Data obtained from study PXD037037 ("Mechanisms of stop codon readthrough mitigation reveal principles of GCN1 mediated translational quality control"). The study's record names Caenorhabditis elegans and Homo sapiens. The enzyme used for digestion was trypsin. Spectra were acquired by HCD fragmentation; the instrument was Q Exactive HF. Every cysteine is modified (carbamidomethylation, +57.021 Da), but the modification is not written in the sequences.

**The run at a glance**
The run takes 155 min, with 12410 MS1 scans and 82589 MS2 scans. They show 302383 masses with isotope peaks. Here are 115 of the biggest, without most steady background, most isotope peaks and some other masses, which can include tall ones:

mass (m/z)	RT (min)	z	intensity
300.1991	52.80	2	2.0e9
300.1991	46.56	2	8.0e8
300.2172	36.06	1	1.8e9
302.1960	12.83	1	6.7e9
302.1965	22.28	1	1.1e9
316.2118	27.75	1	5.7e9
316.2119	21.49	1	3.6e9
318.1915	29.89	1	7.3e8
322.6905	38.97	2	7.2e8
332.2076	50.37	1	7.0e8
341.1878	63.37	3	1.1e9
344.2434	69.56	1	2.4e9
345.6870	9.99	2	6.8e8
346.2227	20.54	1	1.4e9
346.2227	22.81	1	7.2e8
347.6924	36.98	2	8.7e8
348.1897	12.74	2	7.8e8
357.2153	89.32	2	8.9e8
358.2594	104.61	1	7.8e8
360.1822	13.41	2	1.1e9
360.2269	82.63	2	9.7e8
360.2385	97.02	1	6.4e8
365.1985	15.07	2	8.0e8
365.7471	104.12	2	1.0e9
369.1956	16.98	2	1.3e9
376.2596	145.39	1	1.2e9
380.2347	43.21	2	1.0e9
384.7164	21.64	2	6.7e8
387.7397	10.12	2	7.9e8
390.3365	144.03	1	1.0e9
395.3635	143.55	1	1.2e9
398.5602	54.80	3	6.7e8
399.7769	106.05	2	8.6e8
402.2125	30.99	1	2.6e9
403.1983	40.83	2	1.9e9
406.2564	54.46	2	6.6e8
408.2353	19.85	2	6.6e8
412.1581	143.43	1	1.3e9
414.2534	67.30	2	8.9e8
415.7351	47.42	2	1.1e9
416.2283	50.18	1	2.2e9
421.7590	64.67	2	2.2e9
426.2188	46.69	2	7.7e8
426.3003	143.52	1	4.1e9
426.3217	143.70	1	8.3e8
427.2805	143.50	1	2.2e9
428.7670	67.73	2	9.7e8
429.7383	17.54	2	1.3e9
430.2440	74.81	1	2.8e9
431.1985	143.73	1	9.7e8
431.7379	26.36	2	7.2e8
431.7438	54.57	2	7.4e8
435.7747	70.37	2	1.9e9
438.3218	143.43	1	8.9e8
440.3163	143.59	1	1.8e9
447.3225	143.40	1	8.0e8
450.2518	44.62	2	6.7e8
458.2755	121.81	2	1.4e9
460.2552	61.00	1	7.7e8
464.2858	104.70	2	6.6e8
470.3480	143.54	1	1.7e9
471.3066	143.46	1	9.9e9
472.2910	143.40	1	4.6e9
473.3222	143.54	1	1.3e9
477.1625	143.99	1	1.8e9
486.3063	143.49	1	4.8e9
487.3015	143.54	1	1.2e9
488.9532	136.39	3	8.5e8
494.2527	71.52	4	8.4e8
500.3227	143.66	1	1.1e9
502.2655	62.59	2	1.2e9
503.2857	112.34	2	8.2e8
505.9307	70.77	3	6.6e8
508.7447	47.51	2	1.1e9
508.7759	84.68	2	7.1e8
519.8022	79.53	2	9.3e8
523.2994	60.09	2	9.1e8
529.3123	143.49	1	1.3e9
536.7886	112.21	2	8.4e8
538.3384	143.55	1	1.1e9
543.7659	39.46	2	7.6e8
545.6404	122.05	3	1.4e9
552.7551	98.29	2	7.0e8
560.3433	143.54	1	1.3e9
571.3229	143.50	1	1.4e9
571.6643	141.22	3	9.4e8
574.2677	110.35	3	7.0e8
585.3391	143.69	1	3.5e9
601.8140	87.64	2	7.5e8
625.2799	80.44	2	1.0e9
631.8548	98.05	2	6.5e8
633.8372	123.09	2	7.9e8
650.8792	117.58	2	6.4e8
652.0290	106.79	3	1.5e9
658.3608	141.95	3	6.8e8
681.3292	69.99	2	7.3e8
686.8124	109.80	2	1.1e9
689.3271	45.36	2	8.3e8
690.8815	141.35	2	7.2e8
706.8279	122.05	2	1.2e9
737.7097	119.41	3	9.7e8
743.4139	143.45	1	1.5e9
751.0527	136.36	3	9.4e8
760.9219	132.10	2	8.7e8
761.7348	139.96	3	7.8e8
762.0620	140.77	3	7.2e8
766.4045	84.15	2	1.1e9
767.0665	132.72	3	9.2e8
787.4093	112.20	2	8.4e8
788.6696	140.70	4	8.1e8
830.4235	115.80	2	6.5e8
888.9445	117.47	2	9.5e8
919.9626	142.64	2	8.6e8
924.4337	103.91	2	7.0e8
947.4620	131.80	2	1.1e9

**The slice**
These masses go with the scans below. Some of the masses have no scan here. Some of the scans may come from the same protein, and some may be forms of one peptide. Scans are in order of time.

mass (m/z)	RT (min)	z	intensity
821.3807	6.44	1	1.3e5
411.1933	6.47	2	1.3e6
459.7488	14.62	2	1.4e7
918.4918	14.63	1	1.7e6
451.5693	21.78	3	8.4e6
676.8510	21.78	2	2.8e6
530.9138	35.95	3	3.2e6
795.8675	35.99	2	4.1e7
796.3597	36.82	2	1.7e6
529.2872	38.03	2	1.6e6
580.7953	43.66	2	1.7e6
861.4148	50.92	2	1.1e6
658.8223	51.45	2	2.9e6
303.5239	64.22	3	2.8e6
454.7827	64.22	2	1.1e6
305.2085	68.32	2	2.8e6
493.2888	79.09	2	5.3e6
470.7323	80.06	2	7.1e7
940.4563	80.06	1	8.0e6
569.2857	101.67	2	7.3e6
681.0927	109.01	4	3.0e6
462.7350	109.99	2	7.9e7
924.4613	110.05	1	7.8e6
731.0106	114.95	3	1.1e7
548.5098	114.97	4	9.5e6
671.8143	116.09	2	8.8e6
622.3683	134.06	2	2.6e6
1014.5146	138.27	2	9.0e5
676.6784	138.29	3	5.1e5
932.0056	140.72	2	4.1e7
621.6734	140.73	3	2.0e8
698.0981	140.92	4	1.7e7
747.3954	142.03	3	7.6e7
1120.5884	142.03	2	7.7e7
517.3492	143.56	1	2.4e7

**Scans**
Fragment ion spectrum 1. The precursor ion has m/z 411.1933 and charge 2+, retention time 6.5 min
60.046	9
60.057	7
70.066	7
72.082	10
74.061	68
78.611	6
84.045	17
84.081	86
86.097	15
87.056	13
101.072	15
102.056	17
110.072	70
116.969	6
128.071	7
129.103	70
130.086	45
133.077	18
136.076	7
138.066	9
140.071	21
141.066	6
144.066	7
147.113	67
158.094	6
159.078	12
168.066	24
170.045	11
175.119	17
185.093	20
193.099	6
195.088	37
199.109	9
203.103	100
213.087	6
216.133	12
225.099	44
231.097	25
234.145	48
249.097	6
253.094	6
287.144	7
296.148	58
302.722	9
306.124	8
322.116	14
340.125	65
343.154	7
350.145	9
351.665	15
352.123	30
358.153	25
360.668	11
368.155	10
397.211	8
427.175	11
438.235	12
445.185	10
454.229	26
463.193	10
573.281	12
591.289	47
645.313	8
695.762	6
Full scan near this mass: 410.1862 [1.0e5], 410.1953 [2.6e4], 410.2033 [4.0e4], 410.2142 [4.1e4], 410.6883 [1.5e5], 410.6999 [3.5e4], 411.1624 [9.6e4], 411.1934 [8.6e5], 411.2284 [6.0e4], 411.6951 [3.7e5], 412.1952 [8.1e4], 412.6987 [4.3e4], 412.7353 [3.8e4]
Suggested sequence: TEHGYSK (0.99)
Peak assignments:
203.103: a2
84.081: K-NH3 immonium
110.072: H immonium
129.103: y1-H2O
74.061: a1
147.113: y1
296.148: y5^2
234.145: y2
591.289: y5
130.086: y1-NH3
195.088: int. HG
454.229: y4
358.153: int. HGY
231.097: b2
84.045: E-H2O immonium
102.056: E immonium
351.665: y6-H2O^2
216.133: y2-H2O
573.281: y5-H2O
360.668: y6^2
445.185: int. HGYS
368.155: b3
350.145: b3-H2O
60.046: S immonium
397.211: y3
287.144: y5-H2O^2
136.076: Y immonium
213.087: b2-H2O

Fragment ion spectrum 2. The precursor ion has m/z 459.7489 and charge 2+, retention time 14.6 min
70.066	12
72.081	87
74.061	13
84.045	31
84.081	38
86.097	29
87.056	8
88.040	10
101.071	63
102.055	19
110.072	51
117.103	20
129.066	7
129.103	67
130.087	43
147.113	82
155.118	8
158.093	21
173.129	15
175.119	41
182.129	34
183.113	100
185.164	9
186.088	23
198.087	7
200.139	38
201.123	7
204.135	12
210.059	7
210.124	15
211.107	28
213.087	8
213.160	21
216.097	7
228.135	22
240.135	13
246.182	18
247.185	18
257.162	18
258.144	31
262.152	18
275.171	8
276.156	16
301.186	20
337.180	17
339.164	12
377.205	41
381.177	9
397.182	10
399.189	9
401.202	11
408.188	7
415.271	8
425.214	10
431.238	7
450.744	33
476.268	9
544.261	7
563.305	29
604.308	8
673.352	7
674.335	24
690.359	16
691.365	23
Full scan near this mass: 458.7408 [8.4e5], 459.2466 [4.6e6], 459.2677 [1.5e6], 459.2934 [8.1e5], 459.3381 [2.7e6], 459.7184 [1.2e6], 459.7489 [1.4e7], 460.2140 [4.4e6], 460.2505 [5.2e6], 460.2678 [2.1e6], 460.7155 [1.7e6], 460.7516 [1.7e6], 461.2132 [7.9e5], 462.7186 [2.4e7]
Suggested sequence: QVQSVTEK (0.99)
Peak assignments:
183.113: int. VT-H2O
72.081: V immonium
147.113: y1
129.103: y1-H2O
101.071: a1
130.087: y1-NH3
377.205: y3
84.081: K-NH3 immonium
200.139: a2
450.744: p-H2O^2
258.144: y2-H2O
84.045: E-H2O immonium
563.305: y5
211.107: b2-NH3
674.335: y6-NH3
691.365: y6
228.135: b2
102.055: E immonium
337.180: y6-H2O^2
276.156: y2
173.129: int. VT-CO
210.124: b2-H2O
74.061: T immonium
339.164: b3-NH3
425.214: b4-H2O
476.268: y4
673.352: y6-H2O
201.123: int. VT
198.087: int. QS-H2O
216.097: int. QS

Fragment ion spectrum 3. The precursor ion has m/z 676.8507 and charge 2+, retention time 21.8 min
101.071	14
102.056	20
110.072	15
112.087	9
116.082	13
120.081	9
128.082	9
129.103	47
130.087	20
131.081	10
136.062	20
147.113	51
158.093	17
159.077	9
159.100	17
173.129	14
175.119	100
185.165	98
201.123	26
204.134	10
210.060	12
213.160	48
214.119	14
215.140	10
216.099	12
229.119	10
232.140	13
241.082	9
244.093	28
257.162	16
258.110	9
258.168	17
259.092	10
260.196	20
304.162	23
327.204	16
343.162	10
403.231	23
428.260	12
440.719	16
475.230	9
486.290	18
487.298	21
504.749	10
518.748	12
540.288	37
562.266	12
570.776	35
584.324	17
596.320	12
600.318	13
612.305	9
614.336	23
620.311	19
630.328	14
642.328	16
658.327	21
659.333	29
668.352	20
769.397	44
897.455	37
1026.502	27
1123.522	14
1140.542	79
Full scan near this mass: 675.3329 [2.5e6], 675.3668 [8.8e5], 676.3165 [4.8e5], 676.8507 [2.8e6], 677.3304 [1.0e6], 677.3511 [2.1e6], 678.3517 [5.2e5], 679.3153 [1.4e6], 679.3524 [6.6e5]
Suggested sequence: IVNEQTQHVER (0.99)
Peak assignments:
175.119: y1
185.165: a2
1140.542: y9
213.160: b2
769.397: y6
897.455: y7
540.288: y4
570.776: y9^2
244.093: int. NE
1026.502: y8
201.123: int. VE-CO
304.162: y2
403.231: y3
668.352: y5
102.056: E immonium
620.311: y10^2
158.093: y1-NH3
327.204: b3
440.719: y7-NH3^2
110.072: H immonium
101.071: Q immonium
214.119: int. VN
1123.522: y9-NH3
562.266: y9-NH3^2
216.099: int. NE-CO
504.749: y8-H2O^2
229.119: int. VE
343.162: int. VNE
112.087: R-NH3 immonium
258.110: int. EQ

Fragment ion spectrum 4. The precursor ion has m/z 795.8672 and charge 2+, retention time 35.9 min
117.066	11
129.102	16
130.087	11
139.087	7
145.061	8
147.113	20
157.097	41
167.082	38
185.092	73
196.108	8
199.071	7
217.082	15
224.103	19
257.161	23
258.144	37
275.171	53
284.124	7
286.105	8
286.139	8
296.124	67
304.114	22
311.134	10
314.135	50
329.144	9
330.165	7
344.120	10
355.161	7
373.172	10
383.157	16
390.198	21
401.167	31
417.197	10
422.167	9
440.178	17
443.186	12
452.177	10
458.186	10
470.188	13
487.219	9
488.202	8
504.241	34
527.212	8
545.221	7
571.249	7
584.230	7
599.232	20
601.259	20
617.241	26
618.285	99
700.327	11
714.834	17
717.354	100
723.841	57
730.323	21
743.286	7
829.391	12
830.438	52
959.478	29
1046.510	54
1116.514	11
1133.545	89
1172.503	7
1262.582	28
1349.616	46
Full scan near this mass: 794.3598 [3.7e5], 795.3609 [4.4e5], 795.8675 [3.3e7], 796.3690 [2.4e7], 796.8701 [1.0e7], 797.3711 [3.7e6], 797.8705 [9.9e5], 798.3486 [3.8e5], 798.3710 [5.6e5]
Suggested sequence: GSPSESSEIVNNDQK (0.99)
Peak assignments:
717.354: y6
618.285: y5
1133.545: y10
185.092: int. SP
296.124: int. PSE-H2O
723.841: y13^2
1046.510: y9
275.171: y2
830.438: y7
314.135: int. PSE
1349.616: y12
157.097: int. SP-CO
167.082: int. SP-H2O
258.144: y2-NH3
504.241: y4
401.167: int. SPSE
959.478: y8
1262.582: y11
617.241: int. PSESSE
257.161: y2-H2O
304.114: int. SES
390.198: y3
147.113: y1
601.259: y5-NH3
224.103: b3-H2O
440.178: b5-H2O
714.834: y13-H2O^2
129.102: y1-H2O
217.082: int. SE
443.186: int. VNND
130.087: y1-NH3
1116.514: y10-NH3
700.327: y6-NH3
117.066: a2
344.120: int. NND
458.186: b5
417.197: int. SSEI
373.172: y3-NH3
311.134: b4-H2O
487.219: y4-NH3
329.144: b4
527.212: b6-H2O
286.105: int. SES-H2O
145.061: b2
488.202: int. PSESS
743.286: b8-H2O
199.071: int. SE-H2O
545.221: b6
330.165: int. SEI

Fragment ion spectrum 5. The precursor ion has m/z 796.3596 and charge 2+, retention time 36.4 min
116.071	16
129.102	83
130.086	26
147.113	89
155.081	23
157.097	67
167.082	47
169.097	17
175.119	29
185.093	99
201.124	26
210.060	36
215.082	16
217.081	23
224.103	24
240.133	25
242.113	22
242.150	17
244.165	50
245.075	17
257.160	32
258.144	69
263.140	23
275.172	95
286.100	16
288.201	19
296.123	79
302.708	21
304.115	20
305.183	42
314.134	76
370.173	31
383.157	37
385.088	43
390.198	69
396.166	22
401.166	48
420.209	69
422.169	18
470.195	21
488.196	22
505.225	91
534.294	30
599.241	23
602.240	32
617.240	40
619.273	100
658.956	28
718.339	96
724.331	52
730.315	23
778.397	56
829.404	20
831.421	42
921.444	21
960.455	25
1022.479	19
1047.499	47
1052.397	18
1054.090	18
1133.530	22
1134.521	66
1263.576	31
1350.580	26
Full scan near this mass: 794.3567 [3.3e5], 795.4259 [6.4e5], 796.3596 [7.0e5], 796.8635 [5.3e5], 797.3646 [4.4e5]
Compared with scan 4, this peptide measures about 0.98 Da heavier. The peaks in common include scan 4's y1, y2 and y3. Moved by the same mass: scan 4's y4 to 505.225, y5 to 619.273, y6 to 718.339, y7 to 831.421, y8 to 960.455.
Suggested sequence: GSPSESSEIVNN(deam)DQK (0.98)
Peak assignments:
619.273: y5
185.093: int. SP
718.339: y6
275.172: y2
505.225: y4
147.113: y1
129.102: y1-H2O
296.123: int. PSE-H2O
314.134: int. PSE
390.198: y3
258.144: y2-NH3
157.097: int. SP-CO
1134.521: y10
724.331: y13^2
401.166: int. SPSE
1047.499: y9
167.082: int. SP-H2O
831.421: y7
617.240: int. PSESSE
602.240: y5-NH3
257.160: y2-H2O
1263.576: y11
130.086: y1-NH3
1350.580: y12
960.455: y8
224.103: b3-H2O
217.081: int. SE
488.196: y4-NH3
242.113: b3
304.115: int. SES

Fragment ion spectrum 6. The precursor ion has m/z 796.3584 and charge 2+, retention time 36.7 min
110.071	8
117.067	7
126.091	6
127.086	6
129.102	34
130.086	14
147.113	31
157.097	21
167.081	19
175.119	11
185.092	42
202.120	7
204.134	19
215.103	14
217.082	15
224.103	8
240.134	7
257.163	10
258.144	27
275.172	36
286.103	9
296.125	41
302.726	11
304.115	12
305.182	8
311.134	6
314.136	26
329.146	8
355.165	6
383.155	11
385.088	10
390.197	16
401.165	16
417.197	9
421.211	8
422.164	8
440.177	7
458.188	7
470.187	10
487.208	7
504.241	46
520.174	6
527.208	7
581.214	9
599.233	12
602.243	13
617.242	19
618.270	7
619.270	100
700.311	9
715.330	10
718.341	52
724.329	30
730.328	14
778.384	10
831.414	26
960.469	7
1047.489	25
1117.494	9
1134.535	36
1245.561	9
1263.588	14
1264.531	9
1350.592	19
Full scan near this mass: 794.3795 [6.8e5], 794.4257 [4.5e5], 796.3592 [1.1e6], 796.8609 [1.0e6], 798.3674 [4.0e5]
Same precursor as scan 5 and at about the same time. A modification may sit on another residue here, which would move the fragments between the two sites. Recurring here: that scan's y6, y7, y8, y9, y10, y11, y12 and y13^2.
Suggested sequence: GSPSESSEIVN(deam)NDQK (0.95); GSPSESSEIVNN(deam)DQK (0.05)
Peak assignments for the leading candidate:
619.270: y5
718.341: y6
504.241: y4
185.092: int. SP
296.125: int. PSE-H2O
1134.535: y10
275.172: y2
129.102: y1-H2O
147.113: y1
724.329: y13^2
258.144: y2-NH3
831.414: y7
314.136: int. PSE
1047.489: y9
157.097: int. SP-CO
167.081: int. SP-H2O
1350.592: y12
617.242: int. PSESSE
401.165: int. SPSE
390.197: y3
217.082: int. SE
130.086: y1-NH3
1263.588: y11
215.103: int. VN(deam)
602.243: y5-NH3
304.115: int. SES
257.163: y2-H2O
715.330: y13-H2O^2
417.197: int. SSEI
1245.561: y11-H2O
286.103: int. SES-H2O
1117.494: y10-NH3
329.146: b4
224.103: b3-H2O
117.067: a2
527.208: b6-H2O
440.177: b5-H2O
487.208: y4-NH3
458.188: b5
960.469: y8
311.134: b4-H2O

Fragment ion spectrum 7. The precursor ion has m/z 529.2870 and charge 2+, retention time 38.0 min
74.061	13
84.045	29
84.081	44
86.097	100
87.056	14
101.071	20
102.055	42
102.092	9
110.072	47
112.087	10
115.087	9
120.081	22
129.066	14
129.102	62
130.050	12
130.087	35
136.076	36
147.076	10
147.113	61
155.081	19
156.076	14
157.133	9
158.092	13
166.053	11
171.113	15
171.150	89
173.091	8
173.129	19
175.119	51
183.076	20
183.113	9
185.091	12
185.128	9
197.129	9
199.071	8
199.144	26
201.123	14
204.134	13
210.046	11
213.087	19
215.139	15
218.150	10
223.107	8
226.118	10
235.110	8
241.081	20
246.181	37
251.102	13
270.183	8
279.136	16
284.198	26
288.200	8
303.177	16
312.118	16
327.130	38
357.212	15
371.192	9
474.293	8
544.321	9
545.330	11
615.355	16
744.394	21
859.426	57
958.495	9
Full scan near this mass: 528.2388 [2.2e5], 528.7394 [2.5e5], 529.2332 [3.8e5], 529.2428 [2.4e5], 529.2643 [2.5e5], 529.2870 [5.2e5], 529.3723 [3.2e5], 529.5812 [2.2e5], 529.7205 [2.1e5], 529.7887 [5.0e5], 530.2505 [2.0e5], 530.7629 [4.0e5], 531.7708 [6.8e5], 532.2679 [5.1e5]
Suggested sequence: VVDEAQIQR (0.99)
Peak assignments:
86.097: L/I immonium
171.150: a2
859.426: y7
175.119: y1
102.055: E immonium
84.045: E-H2O immonium
199.144: b2
744.394: y6
101.071: Q immonium
303.177: y2
615.355: y5
158.092: y1-NH3
112.087: R-NH3 immonium
544.321: y4
958.495: y8

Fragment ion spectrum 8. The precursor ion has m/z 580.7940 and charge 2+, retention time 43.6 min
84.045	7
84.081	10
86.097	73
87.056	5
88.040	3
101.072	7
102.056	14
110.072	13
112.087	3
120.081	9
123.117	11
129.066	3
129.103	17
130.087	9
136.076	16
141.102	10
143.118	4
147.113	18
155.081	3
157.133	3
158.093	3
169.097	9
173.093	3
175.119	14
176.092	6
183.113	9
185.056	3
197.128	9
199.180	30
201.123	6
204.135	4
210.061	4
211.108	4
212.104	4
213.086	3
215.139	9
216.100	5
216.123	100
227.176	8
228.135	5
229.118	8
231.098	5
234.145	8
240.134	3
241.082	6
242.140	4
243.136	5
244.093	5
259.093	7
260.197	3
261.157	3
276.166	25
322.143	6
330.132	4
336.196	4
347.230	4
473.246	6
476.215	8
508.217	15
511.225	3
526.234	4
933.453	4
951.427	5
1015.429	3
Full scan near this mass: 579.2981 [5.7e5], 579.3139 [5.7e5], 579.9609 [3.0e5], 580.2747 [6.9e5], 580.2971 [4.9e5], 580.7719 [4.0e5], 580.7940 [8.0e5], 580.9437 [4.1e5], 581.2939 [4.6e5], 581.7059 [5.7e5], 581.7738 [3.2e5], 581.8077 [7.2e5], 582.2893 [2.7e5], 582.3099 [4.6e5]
Suggested sequence: LNEENDVISK (0.90)
Peak assignments:
86.097: L/I immonium
147.113: y1
129.103: y1-H2O
102.056: E immonium
84.081: K-NH3 immonium
130.087: y1-NH3
234.145: y2
84.045: E-H2O immonium
228.135: b2
87.056: N immonium
211.108: b2-NH3
933.453: y8
347.230: y3
88.040: D immonium

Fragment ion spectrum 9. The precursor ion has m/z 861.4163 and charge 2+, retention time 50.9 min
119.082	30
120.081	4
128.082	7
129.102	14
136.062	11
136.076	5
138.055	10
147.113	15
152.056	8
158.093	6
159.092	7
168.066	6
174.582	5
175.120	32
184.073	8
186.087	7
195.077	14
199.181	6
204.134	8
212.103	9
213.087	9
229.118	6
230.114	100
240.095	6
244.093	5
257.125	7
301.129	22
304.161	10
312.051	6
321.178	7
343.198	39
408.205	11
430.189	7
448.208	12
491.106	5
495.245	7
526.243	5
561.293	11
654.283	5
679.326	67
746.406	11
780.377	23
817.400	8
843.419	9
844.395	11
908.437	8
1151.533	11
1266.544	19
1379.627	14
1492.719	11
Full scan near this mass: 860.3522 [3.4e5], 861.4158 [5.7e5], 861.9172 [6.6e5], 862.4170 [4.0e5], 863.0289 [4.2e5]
Suggested sequence: TQLLDDQQTPSSSSSK (0.99)
Peak assignments:
230.114: b2
679.326: y7
343.198: b3
780.377: y8
1266.544: y12
147.113: y1
1379.627: y13
129.102: y1-H2O
408.205: y4
1151.533: y11
1492.719: y14
212.103: b2-H2O
213.087: b2-NH3
908.437: y9
495.245: y5
257.125: int. QQ
321.178: y3
229.118: int. LD
244.093: int. DQ

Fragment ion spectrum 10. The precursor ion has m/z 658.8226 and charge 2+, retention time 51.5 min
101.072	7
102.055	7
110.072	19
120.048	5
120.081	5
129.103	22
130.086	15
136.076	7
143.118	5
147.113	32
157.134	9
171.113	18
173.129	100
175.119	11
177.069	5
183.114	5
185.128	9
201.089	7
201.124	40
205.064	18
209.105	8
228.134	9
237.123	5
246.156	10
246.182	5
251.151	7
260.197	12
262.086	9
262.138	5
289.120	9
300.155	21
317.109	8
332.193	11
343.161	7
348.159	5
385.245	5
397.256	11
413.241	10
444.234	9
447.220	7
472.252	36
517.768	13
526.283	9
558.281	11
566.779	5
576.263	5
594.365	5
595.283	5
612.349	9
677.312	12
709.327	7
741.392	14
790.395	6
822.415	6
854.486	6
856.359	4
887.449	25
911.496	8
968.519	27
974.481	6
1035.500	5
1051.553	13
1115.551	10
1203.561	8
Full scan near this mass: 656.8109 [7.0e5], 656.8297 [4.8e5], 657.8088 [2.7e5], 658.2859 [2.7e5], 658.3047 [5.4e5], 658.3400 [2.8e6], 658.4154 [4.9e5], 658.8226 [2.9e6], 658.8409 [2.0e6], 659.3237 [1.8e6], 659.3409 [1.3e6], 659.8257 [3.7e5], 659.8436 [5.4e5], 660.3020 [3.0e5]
Suggested sequence: LGGDSPLTEDGQK (0.99)
Peak assignments:
147.113: y1
887.449: y8
129.103: y1-H2O
171.113: b2
130.086: y1-NH3
677.312: y6
332.193: y3
228.134: b3
1203.561: y12
317.109: int. GGDS
447.220: y4
343.161: b4
101.072: Q immonium
102.055: E immonium
790.395: y7
974.481: y9
143.118: a2
576.263: y5

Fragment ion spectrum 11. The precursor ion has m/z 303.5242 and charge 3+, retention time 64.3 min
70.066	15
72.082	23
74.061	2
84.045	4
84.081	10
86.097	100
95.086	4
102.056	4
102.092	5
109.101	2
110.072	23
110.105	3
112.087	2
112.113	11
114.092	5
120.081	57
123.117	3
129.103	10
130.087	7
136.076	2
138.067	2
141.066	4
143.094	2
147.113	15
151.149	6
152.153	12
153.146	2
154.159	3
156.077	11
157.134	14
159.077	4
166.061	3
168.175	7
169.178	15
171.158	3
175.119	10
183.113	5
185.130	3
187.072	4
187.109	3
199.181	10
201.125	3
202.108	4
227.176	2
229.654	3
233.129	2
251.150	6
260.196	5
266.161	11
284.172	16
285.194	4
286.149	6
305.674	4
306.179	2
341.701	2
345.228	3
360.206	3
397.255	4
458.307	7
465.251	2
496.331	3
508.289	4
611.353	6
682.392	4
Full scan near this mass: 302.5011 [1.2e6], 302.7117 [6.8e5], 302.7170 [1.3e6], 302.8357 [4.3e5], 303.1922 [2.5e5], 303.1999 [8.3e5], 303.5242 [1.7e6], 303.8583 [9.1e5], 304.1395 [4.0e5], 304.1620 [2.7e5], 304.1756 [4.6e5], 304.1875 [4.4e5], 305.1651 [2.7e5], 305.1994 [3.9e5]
Suggested sequence: LLADVIHK (0.99)
Peak assignments:
86.097: L/I immonium
110.072: H immonium
72.082: V immonium
284.172: y2
147.113: y1
157.134: int. LA-CO
266.161: y2-H2O
129.103: y1-H2O
84.081: K-NH3 immonium
199.181: a2
130.087: y1-NH3
251.150: int. IH
611.353: y5
397.255: y3
187.072: int. AD
159.077: int. AD-CO
682.392: y6
496.331: y4
185.130: int. LA
341.701: y6^2
306.179: y5^2
227.176: b2
74.061: y1^2
465.251: int. DVIH

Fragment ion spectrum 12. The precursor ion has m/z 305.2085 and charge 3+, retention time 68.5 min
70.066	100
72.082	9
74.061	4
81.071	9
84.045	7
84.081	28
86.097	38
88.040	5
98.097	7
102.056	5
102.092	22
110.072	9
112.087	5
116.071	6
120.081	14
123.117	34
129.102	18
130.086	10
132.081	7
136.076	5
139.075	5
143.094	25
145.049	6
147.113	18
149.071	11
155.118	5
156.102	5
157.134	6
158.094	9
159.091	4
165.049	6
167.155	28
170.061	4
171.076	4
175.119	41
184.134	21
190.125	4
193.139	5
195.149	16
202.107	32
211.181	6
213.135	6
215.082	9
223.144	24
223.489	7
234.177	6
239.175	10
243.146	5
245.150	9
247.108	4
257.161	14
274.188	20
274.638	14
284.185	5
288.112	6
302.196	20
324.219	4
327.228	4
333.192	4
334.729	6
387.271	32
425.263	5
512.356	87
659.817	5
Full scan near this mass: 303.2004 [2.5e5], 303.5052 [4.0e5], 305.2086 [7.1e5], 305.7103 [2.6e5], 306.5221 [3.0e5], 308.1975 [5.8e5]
Suggested sequence: unknown

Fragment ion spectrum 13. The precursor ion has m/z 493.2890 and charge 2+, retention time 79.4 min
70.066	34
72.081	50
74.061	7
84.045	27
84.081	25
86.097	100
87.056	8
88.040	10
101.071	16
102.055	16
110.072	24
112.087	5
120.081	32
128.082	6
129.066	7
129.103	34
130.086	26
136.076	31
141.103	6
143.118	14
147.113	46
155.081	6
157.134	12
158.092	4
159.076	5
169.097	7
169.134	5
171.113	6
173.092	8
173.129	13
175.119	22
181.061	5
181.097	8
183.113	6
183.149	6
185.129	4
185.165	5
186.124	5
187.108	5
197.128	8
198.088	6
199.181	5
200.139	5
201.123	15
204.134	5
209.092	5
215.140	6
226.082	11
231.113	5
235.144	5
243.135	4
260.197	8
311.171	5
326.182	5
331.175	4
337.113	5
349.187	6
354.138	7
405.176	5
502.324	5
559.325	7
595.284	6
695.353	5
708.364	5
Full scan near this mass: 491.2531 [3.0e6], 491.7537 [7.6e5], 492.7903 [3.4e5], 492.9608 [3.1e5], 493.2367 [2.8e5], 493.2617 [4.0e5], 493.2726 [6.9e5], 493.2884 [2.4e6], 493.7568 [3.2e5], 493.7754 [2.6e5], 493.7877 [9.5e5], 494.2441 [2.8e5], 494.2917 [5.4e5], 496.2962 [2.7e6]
Suggested sequence: QNQLELLK (0.60); something unlisted (0.40)
Peak assignments:
86.097: L/I immonium
147.113: y1
129.103: y1-H2O
84.045: E-H2O immonium
130.086: y1-NH3
84.081: K-NH3 immonium
102.055: E immonium
101.071: a1
226.082: b2-NH3
260.197: y2
87.056: N immonium
354.138: b3-NH3
595.284: b5-H2O
708.364: b6-H2O
502.324: y4

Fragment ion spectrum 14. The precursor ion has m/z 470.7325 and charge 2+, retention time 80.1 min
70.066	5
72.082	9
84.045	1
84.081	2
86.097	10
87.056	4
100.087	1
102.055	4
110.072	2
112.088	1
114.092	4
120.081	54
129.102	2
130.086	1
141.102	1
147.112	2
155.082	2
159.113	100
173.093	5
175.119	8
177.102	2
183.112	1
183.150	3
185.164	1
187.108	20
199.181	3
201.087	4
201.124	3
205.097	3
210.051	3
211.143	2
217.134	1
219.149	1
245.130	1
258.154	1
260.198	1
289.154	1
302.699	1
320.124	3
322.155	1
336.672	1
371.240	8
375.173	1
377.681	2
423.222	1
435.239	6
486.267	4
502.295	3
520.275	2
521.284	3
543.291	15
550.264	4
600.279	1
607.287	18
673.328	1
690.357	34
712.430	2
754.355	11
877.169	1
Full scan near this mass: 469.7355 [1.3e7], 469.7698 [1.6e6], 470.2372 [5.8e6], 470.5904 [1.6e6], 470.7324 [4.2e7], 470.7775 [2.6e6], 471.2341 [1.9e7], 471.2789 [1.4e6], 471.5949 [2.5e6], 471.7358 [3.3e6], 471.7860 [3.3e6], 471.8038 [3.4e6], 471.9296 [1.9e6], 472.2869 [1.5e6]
Suggested sequence: SVFGDLM(ox)R (0.99)
Peak assignments:
159.113: a2
120.081: F immonium
690.357: y6-CH4SO
187.108: b2
607.287: y5
543.291: y5-CH4SO
754.355: y6
86.097: L/I immonium
72.082: V immonium
371.240: y3-CH4SO
175.119: y1
435.239: y3
550.264: y4
486.267: y4-CH4SO
320.124: int. FGD
205.097: int. FG
177.102: int. FG-CO
377.681: y6^2
258.154: y2-CH4SO
322.155: y2
112.088: R-NH3 immonium

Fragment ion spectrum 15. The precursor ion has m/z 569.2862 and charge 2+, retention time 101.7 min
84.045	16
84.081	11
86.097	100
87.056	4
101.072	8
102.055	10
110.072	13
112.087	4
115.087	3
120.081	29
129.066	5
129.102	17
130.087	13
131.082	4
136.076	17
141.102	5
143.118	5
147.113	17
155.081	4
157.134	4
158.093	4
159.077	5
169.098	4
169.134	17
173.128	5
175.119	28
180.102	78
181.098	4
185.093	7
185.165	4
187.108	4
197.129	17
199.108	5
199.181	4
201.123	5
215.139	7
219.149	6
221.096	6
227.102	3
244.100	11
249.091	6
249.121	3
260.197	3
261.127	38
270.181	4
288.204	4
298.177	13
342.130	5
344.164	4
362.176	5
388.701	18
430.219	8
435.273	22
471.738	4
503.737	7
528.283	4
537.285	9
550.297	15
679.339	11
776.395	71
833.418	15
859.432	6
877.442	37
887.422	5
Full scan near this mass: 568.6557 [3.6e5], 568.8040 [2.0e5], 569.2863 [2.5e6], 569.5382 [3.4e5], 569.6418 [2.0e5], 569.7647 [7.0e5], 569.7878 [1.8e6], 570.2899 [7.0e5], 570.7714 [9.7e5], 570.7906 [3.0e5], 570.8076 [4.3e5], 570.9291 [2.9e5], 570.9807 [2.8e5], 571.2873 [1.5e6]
Suggested sequence: LM(ox)TPEDFIR (0.99)
Peak assignments:
86.097: L/I immonium
776.395: y6
261.127: b2
877.442: y7
120.081: F immonium
175.119: y1
435.273: y3
388.701: y6^2
197.129: b2-CH4SO
84.045: E-H2O immonium
550.297: y4
298.177: b3-CH4SO
679.339: y5
102.055: E immonium
537.285: p-CH4SO^2
430.219: y7-H2O^2
503.737: y8-H2O^2
249.091: int. M(ox)T
221.096: int. M(ox)T-CO
859.432: y7-H2O
342.130: int. PED
199.108: int. TP
362.176: b3
288.204: y2
158.093: y1-NH3
112.087: R-NH3 immonium
181.098: int. TP-H2O
344.164: b3-H2O
227.102: int. PE

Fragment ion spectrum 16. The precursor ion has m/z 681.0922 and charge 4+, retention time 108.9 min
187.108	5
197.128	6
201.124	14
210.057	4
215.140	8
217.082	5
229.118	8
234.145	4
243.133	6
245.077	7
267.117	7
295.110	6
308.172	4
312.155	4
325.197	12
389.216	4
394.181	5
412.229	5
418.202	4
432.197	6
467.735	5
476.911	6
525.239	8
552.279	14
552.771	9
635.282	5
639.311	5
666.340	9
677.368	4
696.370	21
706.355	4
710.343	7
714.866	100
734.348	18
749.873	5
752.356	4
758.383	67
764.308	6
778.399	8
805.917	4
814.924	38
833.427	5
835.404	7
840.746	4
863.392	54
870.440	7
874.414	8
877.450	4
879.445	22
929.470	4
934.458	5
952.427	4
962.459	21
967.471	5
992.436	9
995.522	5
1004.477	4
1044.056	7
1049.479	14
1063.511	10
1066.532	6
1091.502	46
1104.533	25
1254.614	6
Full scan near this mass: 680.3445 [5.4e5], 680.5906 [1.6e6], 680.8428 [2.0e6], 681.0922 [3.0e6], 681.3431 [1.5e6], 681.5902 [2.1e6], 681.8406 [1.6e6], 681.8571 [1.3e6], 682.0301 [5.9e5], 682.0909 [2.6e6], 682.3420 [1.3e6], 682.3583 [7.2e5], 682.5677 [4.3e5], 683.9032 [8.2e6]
Suggested sequence: VTDRFDEVELSPARPPSAAEYVDR via the M+2 peak (0.99)
Peak assignments:
714.866: y13^2
758.383: y14^2
863.392: b7
1091.502: b9
814.924: y15^2
1104.533: y10
879.445: y16^2
962.459: b8
734.348: b6
552.279: y4
201.124: b2
325.197: int. PAR
1063.511: a9
552.771: y10^2
666.340: y12^2
215.140: int. EL-CO
229.118: int. EV
245.077: int. DE
870.440: y16-H2O^2
243.133: int. EL
476.911: y13^3
432.197: b7^2
412.229: int. SPAR
749.873: y14-NH3^2
217.082: int. TD
752.356: y6
706.355: y13-NH3^2
389.216: y3
805.917: y15-H2O^2

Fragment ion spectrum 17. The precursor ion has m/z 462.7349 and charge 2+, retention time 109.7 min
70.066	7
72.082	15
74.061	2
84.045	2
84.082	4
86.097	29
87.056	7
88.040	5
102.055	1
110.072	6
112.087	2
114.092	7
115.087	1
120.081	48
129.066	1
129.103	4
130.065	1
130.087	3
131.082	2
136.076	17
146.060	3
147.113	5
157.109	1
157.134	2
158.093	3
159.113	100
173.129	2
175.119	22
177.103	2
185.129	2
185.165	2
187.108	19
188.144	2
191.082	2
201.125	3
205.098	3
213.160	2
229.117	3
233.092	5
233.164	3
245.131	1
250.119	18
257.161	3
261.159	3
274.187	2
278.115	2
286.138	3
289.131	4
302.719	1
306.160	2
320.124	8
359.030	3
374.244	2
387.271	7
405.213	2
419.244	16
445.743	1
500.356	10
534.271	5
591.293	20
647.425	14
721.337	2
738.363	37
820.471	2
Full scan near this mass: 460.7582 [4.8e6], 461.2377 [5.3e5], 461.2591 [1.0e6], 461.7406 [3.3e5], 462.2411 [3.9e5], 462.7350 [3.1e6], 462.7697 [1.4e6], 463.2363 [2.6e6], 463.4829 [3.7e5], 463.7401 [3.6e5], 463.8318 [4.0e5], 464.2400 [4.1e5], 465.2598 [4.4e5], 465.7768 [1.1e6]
Against scan 14, the neutral mass is about 16.00 Da lighter. Recurring here: that scan's b2 and y1. Moved by the same mass: scan 14's y2 to 306.160, y3 to 419.244, y4 to 534.271, y5 to 591.293, y6 to 738.363.
Suggested sequence: SVFGDLMR (0.99)
Peak assignments:
159.113: a2
120.081: F immonium
738.363: y6
86.097: L/I immonium
175.119: y1
591.293: y5
187.108: b2
419.244: y3
72.082: V immonium
320.124: int. FGD
88.040: D immonium
534.271: y4
289.131: y2-NH3
205.098: int. FG
158.093: y1-NH3
229.117: int. DL
201.125: int. DL-CO
286.138: int. GDL
721.337: y6-NH3
177.103: int. FG-CO
306.160: y2
112.087: R-NH3 immonium
245.131: int. LM
157.109: y1-H2O

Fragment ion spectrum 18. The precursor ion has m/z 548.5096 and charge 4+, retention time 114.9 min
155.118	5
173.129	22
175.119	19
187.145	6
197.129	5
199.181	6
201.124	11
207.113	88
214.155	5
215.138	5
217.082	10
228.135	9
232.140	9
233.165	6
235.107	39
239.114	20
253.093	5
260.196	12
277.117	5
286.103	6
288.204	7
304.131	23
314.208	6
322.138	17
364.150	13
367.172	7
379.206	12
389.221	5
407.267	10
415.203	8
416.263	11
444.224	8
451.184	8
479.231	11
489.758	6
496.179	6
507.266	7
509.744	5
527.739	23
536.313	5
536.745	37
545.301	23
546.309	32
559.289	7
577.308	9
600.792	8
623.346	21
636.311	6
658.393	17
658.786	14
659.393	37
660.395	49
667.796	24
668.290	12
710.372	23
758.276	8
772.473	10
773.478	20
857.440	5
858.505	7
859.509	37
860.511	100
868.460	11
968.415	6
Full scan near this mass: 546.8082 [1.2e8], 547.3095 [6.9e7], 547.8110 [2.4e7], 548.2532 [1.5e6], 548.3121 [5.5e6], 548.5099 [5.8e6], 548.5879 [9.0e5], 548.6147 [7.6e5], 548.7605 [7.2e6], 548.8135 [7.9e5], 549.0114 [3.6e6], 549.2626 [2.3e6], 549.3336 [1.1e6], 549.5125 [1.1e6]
Suggested sequence: HTQPLHDQDFDFSSEFIK (0.99)
Peak assignments:
536.745: b9^2
667.796: b11^2
527.739: b9-H2O^2
710.372: y6
304.131: int. FSS-H2O
623.346: y5
239.114: b2
322.138: int. FSS
658.786: b11-H2O^2
364.150: int. SEF
260.196: y2
479.231: b8^2
407.267: y3
577.308: b5
415.203: b7^2
451.184: int. FSSE
559.289: b5-H2O
367.172: b3
496.179: int. HDQD
536.313: y4
857.440: y7

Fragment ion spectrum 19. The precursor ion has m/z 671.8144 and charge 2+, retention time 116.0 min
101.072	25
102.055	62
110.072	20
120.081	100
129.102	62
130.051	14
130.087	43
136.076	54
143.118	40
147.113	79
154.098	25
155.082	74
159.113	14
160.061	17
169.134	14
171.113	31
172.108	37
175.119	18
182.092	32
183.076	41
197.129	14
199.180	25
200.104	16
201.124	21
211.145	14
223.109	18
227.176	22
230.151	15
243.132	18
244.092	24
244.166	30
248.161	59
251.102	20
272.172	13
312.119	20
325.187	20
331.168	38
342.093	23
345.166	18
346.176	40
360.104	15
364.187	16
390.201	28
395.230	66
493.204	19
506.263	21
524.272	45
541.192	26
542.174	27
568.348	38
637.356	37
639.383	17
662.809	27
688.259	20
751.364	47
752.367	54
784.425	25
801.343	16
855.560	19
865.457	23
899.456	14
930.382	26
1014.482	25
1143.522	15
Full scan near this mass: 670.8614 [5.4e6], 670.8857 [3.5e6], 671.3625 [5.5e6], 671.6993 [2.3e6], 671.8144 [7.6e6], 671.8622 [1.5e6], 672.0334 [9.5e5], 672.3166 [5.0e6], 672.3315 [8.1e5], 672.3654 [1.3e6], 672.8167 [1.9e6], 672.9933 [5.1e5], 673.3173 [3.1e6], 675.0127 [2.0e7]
Suggested sequence: QAEDDFLEFTK (0.99)
Peak assignments:
120.081: F immonium
147.113: y1
395.230: y3
129.102: y1-H2O
102.055: E immonium
248.161: y2
524.272: y4
130.087: y1-NH3
183.076: b2-NH3
172.108: a2
637.356: y5
182.092: b2-H2O
390.201: int. FLE
662.809: p-H2O^2
542.174: b5-NH3
930.382: b8-H2O
541.192: b5-H2O
101.072: a1
1014.482: y8
784.425: y6
342.093: int. EDD-H2O
506.263: y4-H2O
688.259: b6-H2O
312.119: b3-NH3
243.132: int. LE
200.104: b2
801.343: b7-H2O
360.104: int. EDD
230.151: y2-H2O
1143.522: y9
899.456: y7

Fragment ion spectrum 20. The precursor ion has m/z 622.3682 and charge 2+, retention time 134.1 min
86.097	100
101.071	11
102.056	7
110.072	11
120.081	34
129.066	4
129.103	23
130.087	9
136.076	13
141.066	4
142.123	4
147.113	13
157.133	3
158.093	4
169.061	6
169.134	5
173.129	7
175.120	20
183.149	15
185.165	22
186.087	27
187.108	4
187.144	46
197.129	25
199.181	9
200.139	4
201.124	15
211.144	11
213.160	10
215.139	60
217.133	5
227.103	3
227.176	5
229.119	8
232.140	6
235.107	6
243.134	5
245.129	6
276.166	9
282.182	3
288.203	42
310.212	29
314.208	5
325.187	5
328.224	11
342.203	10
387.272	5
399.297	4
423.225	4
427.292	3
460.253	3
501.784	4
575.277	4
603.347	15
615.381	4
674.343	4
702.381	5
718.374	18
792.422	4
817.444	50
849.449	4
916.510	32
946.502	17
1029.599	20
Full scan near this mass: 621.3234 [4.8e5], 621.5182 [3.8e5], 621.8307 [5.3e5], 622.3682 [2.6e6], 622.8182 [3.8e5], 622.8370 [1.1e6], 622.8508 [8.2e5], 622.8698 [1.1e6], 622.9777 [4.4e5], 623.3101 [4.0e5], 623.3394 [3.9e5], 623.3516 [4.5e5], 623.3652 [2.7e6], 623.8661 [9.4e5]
Suggested sequence: TLIVSDIDIVR (0.99)
Peak assignments:
86.097: L/I immonium
215.139: b2
817.444: y7
187.144: a2
916.510: y8
310.212: b3-H2O
197.129: b2-H2O
185.165: int. IV-CO
175.120: y1
1029.599: y9
201.124: int. DI-CO
328.224: b3
213.160: int. IV
342.203: int. IDI
199.181: int. LI-CO
229.119: int. DI
227.176: int. LI
387.272: y3
615.381: y5
158.093: y1-NH3
187.108: int. VS
399.297: a4
427.292: b4

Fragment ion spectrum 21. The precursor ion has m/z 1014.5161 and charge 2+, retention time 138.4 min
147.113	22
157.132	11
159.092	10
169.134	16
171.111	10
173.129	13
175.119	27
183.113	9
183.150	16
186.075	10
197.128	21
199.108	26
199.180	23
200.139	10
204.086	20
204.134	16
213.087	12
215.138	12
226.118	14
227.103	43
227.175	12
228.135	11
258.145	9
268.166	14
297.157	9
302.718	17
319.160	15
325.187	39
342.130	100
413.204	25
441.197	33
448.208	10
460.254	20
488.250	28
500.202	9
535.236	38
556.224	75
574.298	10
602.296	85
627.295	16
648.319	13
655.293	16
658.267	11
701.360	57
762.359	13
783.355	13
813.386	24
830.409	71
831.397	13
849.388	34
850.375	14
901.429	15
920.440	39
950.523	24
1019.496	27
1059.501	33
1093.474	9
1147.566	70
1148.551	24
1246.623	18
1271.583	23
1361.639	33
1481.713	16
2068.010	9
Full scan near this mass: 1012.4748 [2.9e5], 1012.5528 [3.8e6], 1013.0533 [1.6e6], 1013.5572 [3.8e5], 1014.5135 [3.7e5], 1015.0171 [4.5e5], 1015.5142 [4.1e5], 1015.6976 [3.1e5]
Suggested sequence: LLPEDVDVGAVASNLSEDGK (0.99)
Peak assignments:
342.130: int. PED
556.224: int. PEDVD
1147.566: y12
920.440: y9
535.236: y5
849.388: y8
1361.639: y14
441.197: int. PEDV
1019.496: y10
199.180: a2
147.113: y1
1246.623: y13
204.134: y2
655.293: int. PEDVDV
319.160: y3
901.429: y18^2
831.397: y8-H2O
648.319: y6
762.359: y7
227.175: b2
228.135: int. VGA
448.208: y4
258.145: int. VAS

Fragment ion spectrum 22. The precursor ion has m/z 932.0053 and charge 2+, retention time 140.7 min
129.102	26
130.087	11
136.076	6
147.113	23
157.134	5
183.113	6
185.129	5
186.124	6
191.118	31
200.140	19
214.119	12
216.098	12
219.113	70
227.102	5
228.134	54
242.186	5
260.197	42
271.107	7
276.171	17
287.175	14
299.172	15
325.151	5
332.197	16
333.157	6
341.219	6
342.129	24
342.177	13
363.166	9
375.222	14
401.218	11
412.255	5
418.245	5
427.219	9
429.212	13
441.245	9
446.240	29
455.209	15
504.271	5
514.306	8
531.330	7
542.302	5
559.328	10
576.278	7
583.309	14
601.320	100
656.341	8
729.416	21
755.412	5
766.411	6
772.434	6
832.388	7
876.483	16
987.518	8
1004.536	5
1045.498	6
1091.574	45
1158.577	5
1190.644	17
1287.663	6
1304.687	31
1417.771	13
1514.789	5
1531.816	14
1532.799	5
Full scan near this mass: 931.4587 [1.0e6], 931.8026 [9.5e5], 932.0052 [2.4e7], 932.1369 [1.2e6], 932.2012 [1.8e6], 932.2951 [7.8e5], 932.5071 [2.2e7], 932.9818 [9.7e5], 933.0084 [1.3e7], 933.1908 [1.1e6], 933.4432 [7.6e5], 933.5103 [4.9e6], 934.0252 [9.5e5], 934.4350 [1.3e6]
Suggested sequence: FAINLNVSQFKPEDLK (0.99)
Peak assignments:
601.320: y5
219.113: b2
228.134: int. IN
1091.574: y9
260.197: y2
1304.687: y11
191.118: a2
446.240: b4
129.102: y1-H2O
342.129: int. PED
147.113: y1
729.416: y6
200.140: int. IN-CO
1190.644: y10
276.171: int. FK
332.197: b3
876.483: y7
299.172: int. AIN
583.309: y5-H2O
375.222: y3
1531.816: y13
429.212: b4-NH3
1417.771: y12
342.177: int. NLN
214.119: int. NV
216.098: int. SQ
130.087: y1-NH3
559.328: b5
363.166: int. SQF
441.245: int. NLNV
656.341: b6-NH3
987.518: b9
531.330: a5
341.219: int. INL
772.434: b7
1287.663: y11-NH3
186.124: int. NV-CO
766.411: y13^2
1004.536: y8
157.134: int. AI-CO
227.102: int. PE
504.271: y4
755.412: b7-NH3
242.186: y2-H2O
412.255: int. AINL
185.129: int. AI
418.245: a4
542.302: b5-NH3
1514.789: y13-NH3

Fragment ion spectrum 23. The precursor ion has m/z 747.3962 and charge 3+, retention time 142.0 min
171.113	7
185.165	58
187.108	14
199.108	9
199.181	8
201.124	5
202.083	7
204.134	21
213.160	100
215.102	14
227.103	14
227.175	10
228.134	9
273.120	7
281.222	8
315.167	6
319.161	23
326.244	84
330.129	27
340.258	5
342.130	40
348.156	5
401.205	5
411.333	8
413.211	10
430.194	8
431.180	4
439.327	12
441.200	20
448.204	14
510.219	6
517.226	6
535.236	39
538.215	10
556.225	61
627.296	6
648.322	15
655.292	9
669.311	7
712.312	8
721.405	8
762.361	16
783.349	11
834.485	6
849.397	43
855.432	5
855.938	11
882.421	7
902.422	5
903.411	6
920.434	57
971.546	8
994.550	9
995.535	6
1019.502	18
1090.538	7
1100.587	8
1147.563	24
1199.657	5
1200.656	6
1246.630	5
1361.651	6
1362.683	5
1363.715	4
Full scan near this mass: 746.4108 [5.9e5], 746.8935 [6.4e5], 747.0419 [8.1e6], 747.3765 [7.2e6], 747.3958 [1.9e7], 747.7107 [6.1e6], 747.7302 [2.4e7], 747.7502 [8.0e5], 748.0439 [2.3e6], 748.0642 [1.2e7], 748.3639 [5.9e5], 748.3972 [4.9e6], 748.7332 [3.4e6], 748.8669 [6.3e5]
Relative to scan 21, this peptide measures about 212.15 Da heavier. The peaks in common include that scan's y6, y7, y8, y9, y10, y12, y13 and y14. Moved by the same mass: that scan's b2 to 439.327 (b4 here).
Suggested sequence: VILLPEDVDVGAVASNLSEDGK (0.99)
Peak assignments:
213.160: b2
326.244: b3
556.225: int. PEDVD
185.165: a2
920.434: y9
849.397: y8
342.130: int. PED
535.236: y5
330.129: int. DVD
1147.563: y12
319.161: y3
204.134: y2
441.200: int. PEDV
1019.502: y10
762.361: y7
648.322: y6
215.102: int. DV
227.103: int. PE
187.108: y2-NH3
448.204: y4
439.327: b4
227.175: int. IL
228.134: int. NL
994.550: b9
199.108: int. PE-CO
655.292: int. PEDVDV
411.333: a4
199.181: int. IL-CO
430.194: y4-H2O
202.083: int. SN
171.113: int. AV
1090.538: y11
273.120: int. ASN
1361.651: y14
903.411: y9-NH3
517.226: y5-H2O
315.167: int. SNL
902.422: y9-H2O
1246.630: y13
201.124: int. LS
340.258: int. ILL
431.180: y4-NH3

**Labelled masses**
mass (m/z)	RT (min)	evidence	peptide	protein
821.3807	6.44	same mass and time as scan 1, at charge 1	TEHGYSK	hsp-16.1
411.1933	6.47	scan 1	TEHGYSK	hsp-16.1
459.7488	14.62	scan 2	QVQSVTEK	syx-2
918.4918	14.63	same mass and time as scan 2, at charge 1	QVQSVTEK	syx-2
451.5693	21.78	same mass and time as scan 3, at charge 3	IVNEQTQHVER	pals-14
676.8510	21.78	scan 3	IVNEQTQHVER	pals-14
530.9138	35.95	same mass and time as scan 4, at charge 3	GSPSESSEIVNNDQK	hsp-16.1
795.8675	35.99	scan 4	GSPSESSEIVNNDQK	hsp-16.1
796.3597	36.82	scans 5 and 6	GSPSESSEIVNN(deam)DQK	hsp-16.1
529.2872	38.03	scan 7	VVDEAQIQR	xnp-1
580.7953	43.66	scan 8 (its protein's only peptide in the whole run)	LNEENDVISK	gbas-1 (rests on one peptide)
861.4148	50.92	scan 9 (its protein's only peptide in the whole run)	TQLLDDQQTPSSSSSK	mys-4 (rests on one peptide)
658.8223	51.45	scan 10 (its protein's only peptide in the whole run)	LGGDSPLTEDGQK	pfkb-1.2 (rests on one peptide)
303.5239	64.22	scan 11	LLADVIHK	xnp-1
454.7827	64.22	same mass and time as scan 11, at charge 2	LLADVIHK	xnp-1
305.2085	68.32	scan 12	not assigned	-
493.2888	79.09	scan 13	QNQLELLK (uncertain)	syx-2, if the peptide is right
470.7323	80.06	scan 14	SVFGDLM(ox)R	hsp-16.1 (or a close relative)
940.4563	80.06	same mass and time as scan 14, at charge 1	SVFGDLM(ox)R	hsp-16.1 (or a close relative)
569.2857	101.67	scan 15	LM(ox)TPEDFIR	K02F3.2
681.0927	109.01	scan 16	VTDRFDEVELSPARPPSAAEYVDR via the M+2 peak	syx-2
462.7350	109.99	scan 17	SVFGDLMR	hsp-16.1 (or a close relative)
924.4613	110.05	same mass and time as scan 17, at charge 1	SVFGDLMR	hsp-16.1 (or a close relative)
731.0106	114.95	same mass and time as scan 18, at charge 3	HTQPLHDQDFDFSSEFIK	K02F3.2
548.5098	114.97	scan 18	HTQPLHDQDFDFSSEFIK	K02F3.2
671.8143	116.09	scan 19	QAEDDFLEFTK	syx-2
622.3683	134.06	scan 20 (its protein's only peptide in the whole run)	TLIVSDIDIVR	cyp-13A10 (rests on one peptide)
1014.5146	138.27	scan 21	LLPEDVDVGAVASNLSEDGK	hsp-16.1 (or a close relative)
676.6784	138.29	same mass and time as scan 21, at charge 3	LLPEDVDVGAVASNLSEDGK	hsp-16.1 (or a close relative)
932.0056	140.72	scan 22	FAINLNVSQFKPEDLK	hsp-16.1 (or a close relative)
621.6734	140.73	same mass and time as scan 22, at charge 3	FAINLNVSQFKPEDLK	hsp-16.1 (or a close relative)
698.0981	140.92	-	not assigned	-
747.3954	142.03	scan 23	VILLPEDVDVGAVASNLSEDGK	hsp-16.1 (or a close relative)
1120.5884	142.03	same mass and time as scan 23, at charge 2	VILLPEDVDVGAVASNLSEDGK	hsp-16.1 (or a close relative)
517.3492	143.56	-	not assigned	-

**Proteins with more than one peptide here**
- Scans 1, 4, 5, 6, 14, 17, 21, 22 and 23: 6 peptides of Heat shock protein Hsp-16.1/Hsp-16.11 (hsp-16.1, P34696). These scans cover residues 13-20, 35-65, 83-89 and 95-116 of its 145 residues. 4 of the peptides could also come from a close relative.
- Scans 2, 16 and 19: 3 peptides of Putative syntaxin-2 (syx-2, Q20574). These scans cover residues 12-35 and 95-113 of its 299 residues. Scan 13 may belong here too.
- Scans 7 and 11: 2 peptides of Transcriptional regulator ATRX homolog (xnp-1, Q9U7E0). These scans cover residues 1122-1130 and 1163-1170 of its 1359 residues.
- Scans 15 and 18: 2 peptides of Probable calcium-binding mitochondrial carrier K02F3.2 (K02F3.2, Q21153). These scans cover residues 74-82 and 158-175 of its 716 residues.